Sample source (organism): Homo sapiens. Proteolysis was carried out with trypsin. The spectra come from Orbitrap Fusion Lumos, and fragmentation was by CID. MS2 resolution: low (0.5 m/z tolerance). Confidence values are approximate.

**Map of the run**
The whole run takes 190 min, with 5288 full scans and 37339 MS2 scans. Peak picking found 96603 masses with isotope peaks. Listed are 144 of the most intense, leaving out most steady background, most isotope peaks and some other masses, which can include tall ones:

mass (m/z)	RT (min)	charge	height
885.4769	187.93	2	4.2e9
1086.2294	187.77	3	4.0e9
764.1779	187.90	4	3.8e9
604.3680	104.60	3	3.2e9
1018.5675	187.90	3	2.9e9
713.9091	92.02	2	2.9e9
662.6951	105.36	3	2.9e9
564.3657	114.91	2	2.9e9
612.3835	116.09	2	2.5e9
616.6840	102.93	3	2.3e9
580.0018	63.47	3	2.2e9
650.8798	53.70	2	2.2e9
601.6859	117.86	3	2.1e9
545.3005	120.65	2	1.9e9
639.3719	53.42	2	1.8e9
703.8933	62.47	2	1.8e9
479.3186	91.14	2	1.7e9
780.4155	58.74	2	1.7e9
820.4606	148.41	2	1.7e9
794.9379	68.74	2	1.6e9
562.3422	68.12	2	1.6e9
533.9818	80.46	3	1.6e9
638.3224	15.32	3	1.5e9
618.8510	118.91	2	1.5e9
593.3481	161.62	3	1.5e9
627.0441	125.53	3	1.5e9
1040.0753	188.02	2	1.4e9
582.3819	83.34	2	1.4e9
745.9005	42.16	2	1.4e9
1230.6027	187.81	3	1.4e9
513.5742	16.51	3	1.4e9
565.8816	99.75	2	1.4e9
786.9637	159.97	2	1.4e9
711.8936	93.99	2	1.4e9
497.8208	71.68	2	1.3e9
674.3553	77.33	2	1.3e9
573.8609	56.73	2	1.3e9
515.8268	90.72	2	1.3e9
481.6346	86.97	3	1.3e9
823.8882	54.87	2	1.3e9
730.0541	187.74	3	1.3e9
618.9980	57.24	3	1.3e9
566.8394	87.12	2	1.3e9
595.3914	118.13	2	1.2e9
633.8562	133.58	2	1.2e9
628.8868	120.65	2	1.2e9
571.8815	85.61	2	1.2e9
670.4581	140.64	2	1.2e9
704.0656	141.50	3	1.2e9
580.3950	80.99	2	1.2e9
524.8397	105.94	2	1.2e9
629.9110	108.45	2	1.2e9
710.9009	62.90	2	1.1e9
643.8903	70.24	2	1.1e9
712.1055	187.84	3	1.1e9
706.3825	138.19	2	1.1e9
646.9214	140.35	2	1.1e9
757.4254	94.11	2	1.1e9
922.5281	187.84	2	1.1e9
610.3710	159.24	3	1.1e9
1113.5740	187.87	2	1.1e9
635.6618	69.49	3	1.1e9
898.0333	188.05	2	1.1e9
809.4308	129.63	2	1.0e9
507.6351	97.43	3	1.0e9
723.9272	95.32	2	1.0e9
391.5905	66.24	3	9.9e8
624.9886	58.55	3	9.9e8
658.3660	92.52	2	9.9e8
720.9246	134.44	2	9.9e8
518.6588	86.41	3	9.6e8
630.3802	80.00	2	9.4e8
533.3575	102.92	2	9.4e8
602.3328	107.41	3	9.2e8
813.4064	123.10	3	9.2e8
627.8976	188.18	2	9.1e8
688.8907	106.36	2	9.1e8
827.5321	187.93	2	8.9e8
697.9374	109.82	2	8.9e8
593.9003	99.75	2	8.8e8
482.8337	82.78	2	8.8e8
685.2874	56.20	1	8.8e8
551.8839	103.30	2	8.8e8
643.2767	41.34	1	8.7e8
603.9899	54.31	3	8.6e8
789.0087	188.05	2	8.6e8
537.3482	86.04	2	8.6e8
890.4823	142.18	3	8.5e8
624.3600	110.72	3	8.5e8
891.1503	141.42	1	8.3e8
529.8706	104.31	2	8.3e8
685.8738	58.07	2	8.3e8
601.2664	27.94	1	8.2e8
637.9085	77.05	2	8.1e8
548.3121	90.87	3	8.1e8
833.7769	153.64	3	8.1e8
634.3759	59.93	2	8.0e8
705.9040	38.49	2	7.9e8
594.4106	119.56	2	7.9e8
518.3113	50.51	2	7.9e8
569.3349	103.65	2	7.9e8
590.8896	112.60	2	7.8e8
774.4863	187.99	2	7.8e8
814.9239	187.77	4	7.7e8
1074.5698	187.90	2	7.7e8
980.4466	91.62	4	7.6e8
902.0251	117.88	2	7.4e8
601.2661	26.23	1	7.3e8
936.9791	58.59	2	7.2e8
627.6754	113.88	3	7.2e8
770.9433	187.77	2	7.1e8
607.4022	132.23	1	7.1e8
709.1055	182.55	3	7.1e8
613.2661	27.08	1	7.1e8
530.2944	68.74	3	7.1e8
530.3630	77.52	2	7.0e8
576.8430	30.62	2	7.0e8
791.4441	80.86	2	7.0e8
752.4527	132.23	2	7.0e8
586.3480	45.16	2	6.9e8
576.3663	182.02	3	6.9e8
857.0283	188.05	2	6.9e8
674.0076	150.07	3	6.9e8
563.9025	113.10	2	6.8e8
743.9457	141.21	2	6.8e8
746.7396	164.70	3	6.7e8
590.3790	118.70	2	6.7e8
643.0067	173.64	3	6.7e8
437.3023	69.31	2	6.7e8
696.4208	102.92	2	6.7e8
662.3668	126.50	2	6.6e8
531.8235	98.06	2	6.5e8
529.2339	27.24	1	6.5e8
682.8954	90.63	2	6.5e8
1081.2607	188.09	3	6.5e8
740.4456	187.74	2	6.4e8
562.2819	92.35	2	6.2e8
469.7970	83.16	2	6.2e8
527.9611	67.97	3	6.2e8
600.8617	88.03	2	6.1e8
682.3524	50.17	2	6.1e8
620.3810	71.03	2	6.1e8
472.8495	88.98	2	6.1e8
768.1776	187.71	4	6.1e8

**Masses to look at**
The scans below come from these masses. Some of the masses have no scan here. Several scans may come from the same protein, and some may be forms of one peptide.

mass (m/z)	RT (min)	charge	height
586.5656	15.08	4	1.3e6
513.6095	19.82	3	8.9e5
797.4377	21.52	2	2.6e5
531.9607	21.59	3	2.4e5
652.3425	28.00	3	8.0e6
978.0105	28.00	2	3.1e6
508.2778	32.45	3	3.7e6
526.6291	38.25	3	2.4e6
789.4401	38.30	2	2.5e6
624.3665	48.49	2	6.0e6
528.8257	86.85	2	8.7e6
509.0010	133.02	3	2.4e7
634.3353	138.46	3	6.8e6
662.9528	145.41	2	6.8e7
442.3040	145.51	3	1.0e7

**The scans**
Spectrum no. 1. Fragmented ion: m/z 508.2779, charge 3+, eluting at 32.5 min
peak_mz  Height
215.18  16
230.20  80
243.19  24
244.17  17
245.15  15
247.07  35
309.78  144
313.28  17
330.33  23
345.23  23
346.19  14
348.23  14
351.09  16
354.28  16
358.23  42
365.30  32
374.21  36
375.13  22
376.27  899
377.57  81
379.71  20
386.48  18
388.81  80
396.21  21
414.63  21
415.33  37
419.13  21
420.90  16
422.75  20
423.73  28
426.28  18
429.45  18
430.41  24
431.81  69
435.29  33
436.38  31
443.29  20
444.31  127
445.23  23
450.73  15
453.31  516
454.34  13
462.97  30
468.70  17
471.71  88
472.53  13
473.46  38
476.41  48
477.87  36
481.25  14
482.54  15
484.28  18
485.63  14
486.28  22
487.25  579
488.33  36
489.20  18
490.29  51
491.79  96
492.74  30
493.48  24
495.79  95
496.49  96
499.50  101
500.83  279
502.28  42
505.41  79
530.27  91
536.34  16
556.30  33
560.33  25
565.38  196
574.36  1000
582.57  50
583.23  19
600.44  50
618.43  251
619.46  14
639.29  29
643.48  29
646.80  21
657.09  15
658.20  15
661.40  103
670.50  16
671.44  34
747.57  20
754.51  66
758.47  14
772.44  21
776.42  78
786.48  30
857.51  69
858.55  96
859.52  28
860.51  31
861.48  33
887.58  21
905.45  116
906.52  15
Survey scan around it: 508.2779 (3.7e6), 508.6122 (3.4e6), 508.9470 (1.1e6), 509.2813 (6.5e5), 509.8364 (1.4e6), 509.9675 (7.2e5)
Peptide matches:
1) K[+229.1629]GDMDELEK[+229.1629]: fairly high
2) [+229.1629]-KGDMDELEK[+229.1629]: very low
Source protein: Structural maintenance of chromosomes protein 1A (SMC1A, Q14683)
Marked peaks (best match): {"376.27": "y1", "505.41": "y2", "618.43": "y3", "309.78": "y3 2+", "374.21": "y4 2+", "431.81": "y5 2+", "415.33": "b2", "530.27": "b3", "661.40": "b4", "776.42": "b5", "388.81": "b5 2+", "905.45": "b6", "453.31": "b6 2+", "574.36": "b8 2+", "600.44": "y3-H2O", "444.31": "b6-H2O 2+", "500.83": "b7-H2O 2+", "565.38": "b8-H2O 2+", "330.33": "a1", "619.46": "y3 iso1", "906.52": "b6 iso1"}

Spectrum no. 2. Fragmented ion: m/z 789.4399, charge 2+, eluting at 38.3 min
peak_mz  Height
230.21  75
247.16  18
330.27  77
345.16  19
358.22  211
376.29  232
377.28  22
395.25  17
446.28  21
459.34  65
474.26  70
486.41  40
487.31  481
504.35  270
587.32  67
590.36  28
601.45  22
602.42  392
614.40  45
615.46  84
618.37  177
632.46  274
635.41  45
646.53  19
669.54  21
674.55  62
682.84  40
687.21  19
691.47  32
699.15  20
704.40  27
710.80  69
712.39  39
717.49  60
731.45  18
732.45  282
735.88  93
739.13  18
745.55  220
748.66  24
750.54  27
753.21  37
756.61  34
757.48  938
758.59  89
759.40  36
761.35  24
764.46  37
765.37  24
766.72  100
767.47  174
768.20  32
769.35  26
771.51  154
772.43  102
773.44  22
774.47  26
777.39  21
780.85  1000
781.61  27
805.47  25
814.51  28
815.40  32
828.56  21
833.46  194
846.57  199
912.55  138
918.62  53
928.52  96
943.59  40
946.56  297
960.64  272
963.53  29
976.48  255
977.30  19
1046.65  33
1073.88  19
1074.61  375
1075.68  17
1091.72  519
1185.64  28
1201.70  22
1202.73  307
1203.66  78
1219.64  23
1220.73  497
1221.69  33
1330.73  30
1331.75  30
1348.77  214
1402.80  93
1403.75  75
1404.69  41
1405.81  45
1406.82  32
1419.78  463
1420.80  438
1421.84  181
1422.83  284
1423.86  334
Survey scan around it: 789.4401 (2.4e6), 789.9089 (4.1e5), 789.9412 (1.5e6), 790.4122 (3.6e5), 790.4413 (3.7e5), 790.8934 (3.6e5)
Peptide matches:
1) [+229.1629]-QEMNTLQQK[+229.1629]: high
Source protein: Structural maintenance of chromosomes protein 1A (SMC1A, Q14683)
Marked peaks: {"376.29": "y1", "504.35": "y2", "632.46": "y3", "745.55": "y4", "846.57": "y5", "960.64": "y6", "1091.72": "y7", "1220.73": "y8", "358.22": "b1", "487.31": "b2", "618.37": "b3", "732.45": "b4", "833.46": "b5", "946.56": "b6", "1074.61": "b7", "1202.73": "b8", "486.41": "y2-H2O", "614.40": "y3-H2O", "615.46": "y3-NH3", "828.56": "y5-H2O", "943.59": "y6-NH3", "601.45": "b3-NH3", "815.40": "b5-H2O", "928.52": "b6-H2O", "1185.64": "b8-NH3", "330.27": "a1", "459.34": "a2", "590.36": "a3", "704.40": "a4", "805.47": "a5", "1046.65": "a7", "780.85": "precursor-H2O 2+", "377.28": "y1 iso1", "1075.68": "b7 iso1", "1221.69": "y8 iso1"}

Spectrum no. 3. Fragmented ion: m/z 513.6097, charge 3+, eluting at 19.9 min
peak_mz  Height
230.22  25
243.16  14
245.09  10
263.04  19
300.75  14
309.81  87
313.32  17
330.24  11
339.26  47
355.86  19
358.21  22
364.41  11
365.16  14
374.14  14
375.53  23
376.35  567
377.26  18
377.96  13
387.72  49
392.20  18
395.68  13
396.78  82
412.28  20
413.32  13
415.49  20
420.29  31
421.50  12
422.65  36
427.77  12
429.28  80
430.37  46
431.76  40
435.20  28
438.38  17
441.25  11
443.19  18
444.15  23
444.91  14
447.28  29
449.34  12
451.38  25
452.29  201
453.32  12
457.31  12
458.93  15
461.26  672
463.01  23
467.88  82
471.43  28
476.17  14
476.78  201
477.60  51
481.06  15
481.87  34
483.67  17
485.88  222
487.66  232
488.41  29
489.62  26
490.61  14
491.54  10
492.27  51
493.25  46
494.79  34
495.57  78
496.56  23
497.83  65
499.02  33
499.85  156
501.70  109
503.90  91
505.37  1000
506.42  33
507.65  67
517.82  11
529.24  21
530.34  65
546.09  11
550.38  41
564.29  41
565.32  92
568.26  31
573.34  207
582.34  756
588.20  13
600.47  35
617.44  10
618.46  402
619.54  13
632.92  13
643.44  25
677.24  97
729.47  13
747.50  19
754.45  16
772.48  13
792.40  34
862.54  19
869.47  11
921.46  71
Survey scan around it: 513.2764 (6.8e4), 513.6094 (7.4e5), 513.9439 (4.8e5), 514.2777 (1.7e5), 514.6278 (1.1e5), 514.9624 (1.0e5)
Relative to scan 1, this peptide measures about 16.00 Da heavier. The peaks in common include that scan's b3, y1, y2, y3, y3 2+ and y5 2+. Moved by the same mass, divided by the ion's charge: scan 1's b4 to 677.24, b5 to 792.40, b5 2+ to 396.78, b6 to 921.46, b6 2+ to 461.26.
Peptide matches:
1) K[+229.1629]GDM[+15.9949]DELEK[+229.1629]: low
2) [+229.1629]-KGDM[+15.9949]DELEK[+229.1629]: very low
Source protein: Structural maintenance of chromosomes protein 1A (SMC1A, Q14683)
Marked peaks (best match): {"376.35": "y1", "505.37": "y2", "618.46": "y3", "309.81": "y3 2+", "431.76": "y5 2+", "530.34": "b3", "677.24": "b4", "339.26": "b4 2+", "792.40": "b5", "396.78": "b5 2+", "921.46": "b6", "461.26": "b6 2+", "582.34": "b8 2+", "600.47": "y3-H2O", "452.29": "b6-H2O 2+", "573.34": "b8-H2O 2+", "377.26": "y1 iso1", "506.42": "y2 iso1", "619.54": "y3 iso1"}

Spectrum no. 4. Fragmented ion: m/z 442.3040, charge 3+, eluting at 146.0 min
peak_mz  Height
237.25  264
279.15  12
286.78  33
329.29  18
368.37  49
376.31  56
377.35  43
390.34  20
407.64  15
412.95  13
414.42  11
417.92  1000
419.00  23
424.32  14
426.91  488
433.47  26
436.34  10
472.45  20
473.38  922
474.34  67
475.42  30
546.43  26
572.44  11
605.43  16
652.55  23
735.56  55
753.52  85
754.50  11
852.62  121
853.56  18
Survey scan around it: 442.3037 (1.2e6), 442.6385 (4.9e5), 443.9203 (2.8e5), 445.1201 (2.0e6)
Peptide matches:
1) [+229.1629]-VLPITVPK[+229.1629]: high
Source protein: Targeting protein for Xklp2 (TPX2, Q9ULW0)
Marked peaks: {"376.31": "y1", "473.38": "y2", "237.25": "y2 2+", "572.44": "y3", "286.78": "y3 2+", "329.29": "b1", "652.55": "b4", "753.52": "b5", "852.62": "b6", "426.91": "b6 2+", "433.47": "y6-H2O 2+", "735.56": "b5-H2O", "368.37": "b5-H2O 2+", "417.92": "b6-H2O 2+", "474.34": "y2 iso1", "754.50": "b5 iso1", "853.56": "b6 iso1"}

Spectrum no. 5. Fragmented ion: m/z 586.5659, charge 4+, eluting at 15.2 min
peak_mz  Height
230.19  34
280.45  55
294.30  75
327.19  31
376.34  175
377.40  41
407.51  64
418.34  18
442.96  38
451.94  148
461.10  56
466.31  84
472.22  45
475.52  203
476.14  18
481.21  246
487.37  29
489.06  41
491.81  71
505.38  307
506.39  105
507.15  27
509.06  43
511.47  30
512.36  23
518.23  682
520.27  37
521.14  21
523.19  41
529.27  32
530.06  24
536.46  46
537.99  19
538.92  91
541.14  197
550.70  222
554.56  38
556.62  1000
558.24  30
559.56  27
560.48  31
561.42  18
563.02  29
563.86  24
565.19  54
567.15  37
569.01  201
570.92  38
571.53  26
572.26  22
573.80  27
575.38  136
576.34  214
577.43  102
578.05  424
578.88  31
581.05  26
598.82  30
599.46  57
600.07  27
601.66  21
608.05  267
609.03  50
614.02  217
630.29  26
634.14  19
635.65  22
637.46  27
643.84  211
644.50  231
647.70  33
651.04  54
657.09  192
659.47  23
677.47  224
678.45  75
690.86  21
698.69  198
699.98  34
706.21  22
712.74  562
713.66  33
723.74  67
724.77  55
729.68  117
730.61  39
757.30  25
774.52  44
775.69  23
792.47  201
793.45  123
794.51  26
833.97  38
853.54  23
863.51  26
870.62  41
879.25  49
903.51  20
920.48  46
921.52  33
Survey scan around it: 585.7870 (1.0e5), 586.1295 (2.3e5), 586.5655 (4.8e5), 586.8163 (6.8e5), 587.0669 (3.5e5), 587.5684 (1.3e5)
Peptide matches:
1) [+229.1629]-K[+229.1629]PEEEGSAHQDTAEK[+229.1629]: high
Source protein: Targeting protein for Xklp2 (TPX2, Q9ULW0)
Marked peaks: {"376.34": "y1", "505.38": "y2", "576.34": "y3", "677.47": "y4", "792.47": "y5", "643.84": "b8 2+", "712.74": "b9 2+", "475.52": "b9 3+", "518.23": "b10 3+", "556.62": "b11 3+", "614.02": "b13 3+", "487.37": "y2-H2O", "659.47": "y4-H2O", "377.40": "y1 iso1", "506.39": "y2 iso1", "577.43": "y3 iso1", "678.45": "y4 iso1", "793.45": "y5 iso1"}

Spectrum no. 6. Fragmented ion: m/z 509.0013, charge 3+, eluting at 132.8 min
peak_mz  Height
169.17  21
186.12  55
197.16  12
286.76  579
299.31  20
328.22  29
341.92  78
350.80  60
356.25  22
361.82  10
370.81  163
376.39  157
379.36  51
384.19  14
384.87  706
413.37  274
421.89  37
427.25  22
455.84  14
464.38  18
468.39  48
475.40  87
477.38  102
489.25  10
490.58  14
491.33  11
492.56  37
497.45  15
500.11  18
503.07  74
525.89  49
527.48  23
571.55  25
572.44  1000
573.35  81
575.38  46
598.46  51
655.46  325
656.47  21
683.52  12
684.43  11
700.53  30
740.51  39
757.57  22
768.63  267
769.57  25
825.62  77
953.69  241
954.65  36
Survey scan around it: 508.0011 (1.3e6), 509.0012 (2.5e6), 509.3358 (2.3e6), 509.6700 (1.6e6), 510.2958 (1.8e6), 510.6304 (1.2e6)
Peptide matches:
1) [+229.1629]-LALAGIGQPVK[+229.1629]: high
Source protein: Targeting protein for Xklp2 (TPX2, Q9ULW0)
Marked peaks: {"376.39": "y1", "475.40": "y2", "572.44": "y3", "286.76": "y3 2+", "700.53": "y4", "350.80": "y4 2+", "757.57": "y5", "379.36": "y5 2+", "527.48": "b3", "598.46": "b4", "655.46": "b5", "328.22": "b5 2+", "768.63": "b6", "384.87": "b6 2+", "825.62": "b7", "413.37": "b7 2+", "953.69": "b8", "477.38": "b8 2+", "525.89": "b9 2+", "575.38": "b10 2+", "468.39": "b8-H2O 2+", "503.07": "precursor-H2O 3+", "573.35": "y3 iso1", "656.47": "b5 iso1", "769.57": "b6 iso1", "954.65": "b8 iso1"}

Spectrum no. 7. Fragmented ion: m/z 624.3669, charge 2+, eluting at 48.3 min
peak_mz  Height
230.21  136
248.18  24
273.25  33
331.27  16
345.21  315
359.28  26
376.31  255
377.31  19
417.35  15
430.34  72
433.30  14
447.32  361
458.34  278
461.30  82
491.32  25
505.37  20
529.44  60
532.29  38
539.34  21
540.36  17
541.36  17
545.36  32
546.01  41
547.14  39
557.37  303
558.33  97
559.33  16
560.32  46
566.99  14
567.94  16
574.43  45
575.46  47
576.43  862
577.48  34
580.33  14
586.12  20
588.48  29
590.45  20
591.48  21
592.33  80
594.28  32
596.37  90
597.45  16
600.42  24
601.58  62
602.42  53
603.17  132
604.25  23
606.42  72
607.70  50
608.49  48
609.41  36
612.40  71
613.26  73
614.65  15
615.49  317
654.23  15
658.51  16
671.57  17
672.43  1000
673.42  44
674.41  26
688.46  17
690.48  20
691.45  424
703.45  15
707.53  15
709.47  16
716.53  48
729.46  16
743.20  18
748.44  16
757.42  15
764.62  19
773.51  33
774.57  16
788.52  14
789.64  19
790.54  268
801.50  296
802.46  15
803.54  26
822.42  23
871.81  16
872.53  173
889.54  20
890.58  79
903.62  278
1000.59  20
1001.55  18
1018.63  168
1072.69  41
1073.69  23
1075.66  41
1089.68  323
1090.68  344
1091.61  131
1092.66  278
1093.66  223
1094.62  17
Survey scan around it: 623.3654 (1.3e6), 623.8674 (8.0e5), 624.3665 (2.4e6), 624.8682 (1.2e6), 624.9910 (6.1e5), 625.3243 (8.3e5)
Peptide matches:
1) [+229.1629]-DLVDEAK[+229.1629]: high
Source protein: Kelch-like protein 12 (KLHL12, Q53G59) (or a close relative)
Marked peaks: {"376.31": "y1", "447.32": "y2", "576.43": "y3", "691.45": "y4", "790.54": "y5", "903.62": "y6", "345.21": "b1", "458.34": "b2", "557.37": "b3", "672.43": "b4", "801.50": "b5", "872.53": "b6", "359.28": "y1-NH3", "539.34": "b3-H2O", "529.44": "a3", "615.49": "precursor-H2O 2+", "377.31": "y1 iso1", "558.33": "b3 iso1", "577.48": "y3 iso1", "802.46": "b5 iso1"}

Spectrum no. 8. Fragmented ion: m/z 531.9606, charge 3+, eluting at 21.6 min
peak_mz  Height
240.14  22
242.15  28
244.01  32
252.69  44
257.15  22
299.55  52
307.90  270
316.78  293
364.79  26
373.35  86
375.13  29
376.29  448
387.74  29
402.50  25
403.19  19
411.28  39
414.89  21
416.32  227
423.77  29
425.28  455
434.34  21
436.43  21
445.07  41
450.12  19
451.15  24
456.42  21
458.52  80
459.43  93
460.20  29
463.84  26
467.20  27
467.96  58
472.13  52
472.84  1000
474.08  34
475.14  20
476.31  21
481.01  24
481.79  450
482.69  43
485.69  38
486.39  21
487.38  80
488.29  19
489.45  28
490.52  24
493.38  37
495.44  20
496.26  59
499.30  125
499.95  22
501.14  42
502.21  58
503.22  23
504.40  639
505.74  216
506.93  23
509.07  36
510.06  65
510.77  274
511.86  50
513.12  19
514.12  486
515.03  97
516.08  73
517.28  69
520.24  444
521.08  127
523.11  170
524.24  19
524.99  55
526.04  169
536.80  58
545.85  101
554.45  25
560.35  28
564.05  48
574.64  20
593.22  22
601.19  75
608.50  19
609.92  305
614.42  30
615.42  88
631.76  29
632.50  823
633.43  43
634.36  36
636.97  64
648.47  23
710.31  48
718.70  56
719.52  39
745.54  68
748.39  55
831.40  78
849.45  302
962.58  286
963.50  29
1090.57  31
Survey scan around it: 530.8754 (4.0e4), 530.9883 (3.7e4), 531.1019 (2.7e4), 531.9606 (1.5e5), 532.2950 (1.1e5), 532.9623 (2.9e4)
Compared with scan 2, this peptide measures about 15.99 Da heavier. Recurring here: scan 2's y1, y2, y3 and y4. Shifted by that mass: scan 2's b4 to 748.39, b5 to 849.45, b6 to 962.58, b7 to 1090.57.
Peptide matches:
1) [+229.1629]-QEM[+15.9949]NTLQQK[+229.1629]: high
Source protein: Structural maintenance of chromosomes protein 1A (SMC1A, Q14683)
Marked peaks: {"376.29": "y1", "504.40": "y2", "632.50": "y3", "316.78": "y3 2+", "745.54": "y4", "373.35": "y4 2+", "423.77": "y5 2+", "554.45": "y7 2+", "748.39": "b4", "849.45": "b5", "425.28": "b5 2+", "962.58": "b6", "481.79": "b6 2+", "1090.57": "b7", "609.92": "b8 2+", "486.39": "y2-H2O", "614.42": "y3-H2O", "615.42": "y3-NH3", "416.32": "b5-H2O 2+", "472.84": "b6-H2O 2+", "459.43": "a2", "526.04": "precursor-H2O 3+", "633.43": "y3 iso1", "963.50": "b6 iso1"}

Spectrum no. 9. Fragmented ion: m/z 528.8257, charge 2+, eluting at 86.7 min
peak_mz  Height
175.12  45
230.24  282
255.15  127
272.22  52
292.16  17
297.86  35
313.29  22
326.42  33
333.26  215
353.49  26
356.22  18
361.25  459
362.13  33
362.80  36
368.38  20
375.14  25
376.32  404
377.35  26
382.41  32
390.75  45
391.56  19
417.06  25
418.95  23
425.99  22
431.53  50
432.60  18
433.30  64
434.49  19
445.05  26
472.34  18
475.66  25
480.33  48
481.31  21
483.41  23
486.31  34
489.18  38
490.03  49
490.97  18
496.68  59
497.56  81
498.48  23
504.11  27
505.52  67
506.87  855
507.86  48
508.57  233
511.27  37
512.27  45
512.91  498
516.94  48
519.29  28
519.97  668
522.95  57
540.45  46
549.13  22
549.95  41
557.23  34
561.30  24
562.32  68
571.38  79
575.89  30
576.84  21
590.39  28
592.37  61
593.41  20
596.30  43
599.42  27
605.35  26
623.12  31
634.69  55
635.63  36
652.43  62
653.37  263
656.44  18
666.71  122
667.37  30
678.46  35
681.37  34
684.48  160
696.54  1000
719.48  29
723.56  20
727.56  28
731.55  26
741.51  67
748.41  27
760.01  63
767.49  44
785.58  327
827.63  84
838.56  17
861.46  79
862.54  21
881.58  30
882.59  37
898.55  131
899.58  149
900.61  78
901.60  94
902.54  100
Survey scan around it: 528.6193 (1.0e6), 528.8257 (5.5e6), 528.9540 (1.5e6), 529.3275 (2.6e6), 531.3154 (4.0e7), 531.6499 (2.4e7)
Peptide matches:
1) [+229.1629]-MPLLTPR: high
Source protein: Kelch-like protein 12 (KLHL12, Q53G59)
Marked peaks: {"175.12": "y1", "272.22": "y2", "486.31": "y4", "599.42": "y5", "696.54": "y6", "361.25": "b1", "571.38": "b3", "684.48": "b4", "785.58": "b5", "882.59": "b6", "255.15": "y2-NH3", "678.46": "y6-H2O", "767.49": "b5-H2O", "333.26": "a1", "519.97": "precursor-H2O 2+", "362.13": "b1 iso1"}

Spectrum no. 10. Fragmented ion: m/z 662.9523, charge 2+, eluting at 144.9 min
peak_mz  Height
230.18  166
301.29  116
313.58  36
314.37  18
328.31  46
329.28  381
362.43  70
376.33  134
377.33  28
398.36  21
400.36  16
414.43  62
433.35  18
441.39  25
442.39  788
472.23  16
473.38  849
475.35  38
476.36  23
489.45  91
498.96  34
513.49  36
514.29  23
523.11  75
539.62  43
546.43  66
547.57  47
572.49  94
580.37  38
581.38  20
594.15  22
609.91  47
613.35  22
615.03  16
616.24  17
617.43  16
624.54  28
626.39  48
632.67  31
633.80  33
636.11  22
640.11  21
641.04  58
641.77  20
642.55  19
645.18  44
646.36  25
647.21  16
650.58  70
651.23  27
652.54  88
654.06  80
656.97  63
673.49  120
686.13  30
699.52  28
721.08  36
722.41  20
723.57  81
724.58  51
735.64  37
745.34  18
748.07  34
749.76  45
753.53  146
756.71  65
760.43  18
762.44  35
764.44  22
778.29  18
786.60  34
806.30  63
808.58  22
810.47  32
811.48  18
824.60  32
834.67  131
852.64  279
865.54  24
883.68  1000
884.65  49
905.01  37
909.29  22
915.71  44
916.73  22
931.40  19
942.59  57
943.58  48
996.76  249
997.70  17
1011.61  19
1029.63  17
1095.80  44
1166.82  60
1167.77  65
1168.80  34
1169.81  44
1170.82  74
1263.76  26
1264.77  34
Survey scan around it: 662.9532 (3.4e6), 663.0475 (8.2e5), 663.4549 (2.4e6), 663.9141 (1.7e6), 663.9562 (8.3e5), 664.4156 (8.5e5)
The same neutral mass as scan 4, at another charge. Shared peaks include scan 4's b1, b4, b5, b6, y1, y2 and y3.
Peptide matches:
1) [+229.1629]-VLPITVPK[+229.1629]: high
Source protein: Targeting protein for Xklp2 (TPX2, Q9ULW0)
Marked peaks: {"376.33": "y1", "473.38": "y2", "572.49": "y3", "673.49": "y4", "786.60": "y5", "883.68": "y6", "996.76": "y7", "329.28": "b1", "442.39": "b2", "652.54": "b4", "753.53": "b5", "852.64": "b6", "865.54": "y6-H2O", "735.64": "b5-H2O", "834.67": "b6-H2O", "301.29": "a1", "414.43": "a2", "624.54": "a4", "824.60": "a6", "654.06": "precursor-H2O 2+", "377.33": "y1 iso1", "884.65": "y6 iso1", "997.70": "y7 iso1"}

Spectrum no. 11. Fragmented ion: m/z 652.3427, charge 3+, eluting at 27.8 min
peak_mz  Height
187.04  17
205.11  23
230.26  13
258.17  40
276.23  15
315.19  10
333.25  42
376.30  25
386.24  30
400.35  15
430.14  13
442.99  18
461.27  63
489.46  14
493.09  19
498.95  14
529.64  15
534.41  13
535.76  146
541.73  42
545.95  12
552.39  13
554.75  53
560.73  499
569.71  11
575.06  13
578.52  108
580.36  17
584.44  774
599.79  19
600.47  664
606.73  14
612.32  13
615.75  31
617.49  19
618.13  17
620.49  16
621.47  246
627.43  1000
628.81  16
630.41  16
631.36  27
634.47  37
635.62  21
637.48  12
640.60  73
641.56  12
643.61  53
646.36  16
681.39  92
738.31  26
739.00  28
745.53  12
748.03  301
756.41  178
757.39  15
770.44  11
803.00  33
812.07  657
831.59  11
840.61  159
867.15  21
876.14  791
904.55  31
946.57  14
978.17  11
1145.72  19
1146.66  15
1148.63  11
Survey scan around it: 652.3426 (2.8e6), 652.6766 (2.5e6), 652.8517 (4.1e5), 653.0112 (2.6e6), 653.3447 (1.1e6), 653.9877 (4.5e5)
Peptide matches:
1) [+229.1629]-K[+229.1629]PEAGEEPPTQGAEG: high
Source protein: PHD and RING finger domain-containing protein 1 (PHRF1, Q9P1Y6)
Marked peaks: {"205.11": "y2", "333.25": "y4", "461.27": "y5", "756.41": "y8", "535.76": "b6 2+", "600.47": "b7 2+", "748.03": "b10 2+", "812.07": "b11 2+", "840.61": "b12 2+", "876.14": "b13 2+", "258.17": "y3-H2O", "738.31": "y8-H2O", "739.00": "b10-H2O 2+", "803.00": "b11-H2O 2+", "867.15": "b13-H2O 2+", "757.39": "y8 iso1"}

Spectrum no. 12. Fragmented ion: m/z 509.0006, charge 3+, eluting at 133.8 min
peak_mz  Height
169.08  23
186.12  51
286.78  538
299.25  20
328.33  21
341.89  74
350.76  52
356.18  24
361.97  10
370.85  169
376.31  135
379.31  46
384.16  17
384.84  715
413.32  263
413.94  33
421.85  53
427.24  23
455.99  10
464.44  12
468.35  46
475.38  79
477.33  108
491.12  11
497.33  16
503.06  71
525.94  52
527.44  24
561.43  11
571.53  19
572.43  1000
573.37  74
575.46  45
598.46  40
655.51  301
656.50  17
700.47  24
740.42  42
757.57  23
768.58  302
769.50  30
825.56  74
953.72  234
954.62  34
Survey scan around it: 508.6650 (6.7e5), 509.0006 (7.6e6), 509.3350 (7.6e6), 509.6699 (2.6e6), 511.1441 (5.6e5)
The same precursor as scan 6. Shared peaks include scan 6's y1, y2, y3, y3 2+, y4, y4 2+, y5 and y5 2+.
Peptide matches:
1) [+229.1629]-LALAGIGQPVK[+229.1629]: high
Source protein: Targeting protein for Xklp2 (TPX2, Q9ULW0)
Marked peaks: {"376.31": "y1", "475.38": "y2", "572.43": "y3", "286.78": "y3 2+", "700.47": "y4", "350.76": "y4 2+", "757.57": "y5", "379.31": "y5 2+", "527.44": "b3", "598.46": "b4", "655.51": "b5", "328.33": "b5 2+", "768.58": "b6", "384.84": "b6 2+", "825.56": "b7", "413.32": "b7 2+", "953.72": "b8", "477.33": "b8 2+", "525.94": "b9 2+", "575.46": "b10 2+", "370.85": "y5-NH3 2+", "468.35": "b8-H2O 2+", "503.06": "precursor-H2O 3+", "573.37": "y3 iso1", "656.50": "b5 iso1", "769.50": "b6 iso1", "954.62": "b8 iso1"}

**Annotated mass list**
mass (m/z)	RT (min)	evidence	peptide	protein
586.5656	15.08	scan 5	[+229.1629]-K[+229.1629]PEEEGSAHQDTAEK[+229.1629]	TPX2
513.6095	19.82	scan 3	K[+229.1629]GDM[+15.9949]DELEK[+229.1629] (site uncertain)	SMC1A
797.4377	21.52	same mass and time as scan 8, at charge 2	[+229.1629]-QEM[+15.9949]NTLQQK[+229.1629]	SMC1A
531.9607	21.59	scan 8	[+229.1629]-QEM[+15.9949]NTLQQK[+229.1629]	SMC1A
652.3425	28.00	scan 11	[+229.1629]-K[+229.1629]PEAGEEPPTQGAEG	PHRF1
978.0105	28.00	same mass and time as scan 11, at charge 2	[+229.1629]-K[+229.1629]PEAGEEPPTQGAEG	PHRF1
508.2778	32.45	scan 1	K[+229.1629]GDMDELEK[+229.1629] (site uncertain)	SMC1A
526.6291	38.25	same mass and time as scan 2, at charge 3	[+229.1629]-QEMNTLQQK[+229.1629]	SMC1A
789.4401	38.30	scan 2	[+229.1629]-QEMNTLQQK[+229.1629]	SMC1A
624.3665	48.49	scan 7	[+229.1629]-DLVDEAK[+229.1629]	KLHL12 (or a close relative)
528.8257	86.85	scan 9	[+229.1629]-MPLLTPR	KLHL12
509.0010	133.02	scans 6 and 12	[+229.1629]-LALAGIGQPVK[+229.1629]	TPX2
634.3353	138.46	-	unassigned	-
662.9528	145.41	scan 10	[+229.1629]-VLPITVPK[+229.1629]	TPX2
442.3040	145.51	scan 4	[+229.1629]-VLPITVPK[+229.1629]	TPX2

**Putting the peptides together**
- Scans 1, 2, 3 and 8: 2 peptides of Structural maintenance of chromosomes protein 1A (SMC1A, Q14683). These scans cover residues 330-338 and 1001-1009 of its 1233 residues.
- Scans 4, 5, 6, 10 and 12: 3 peptides of Targeting protein for Xklp2 (TPX2, Q9ULW0). These scans cover residues 168-182, 238-248 and 478-485 of its 747 residues.
- Scans 7 and 9: 2 peptides of Kelch-like protein 12 (KLHL12, Q53G59). These scans cover residues 224-230 and 250-256 of its 568 residues. 1 of the peptides could also come from a close relative.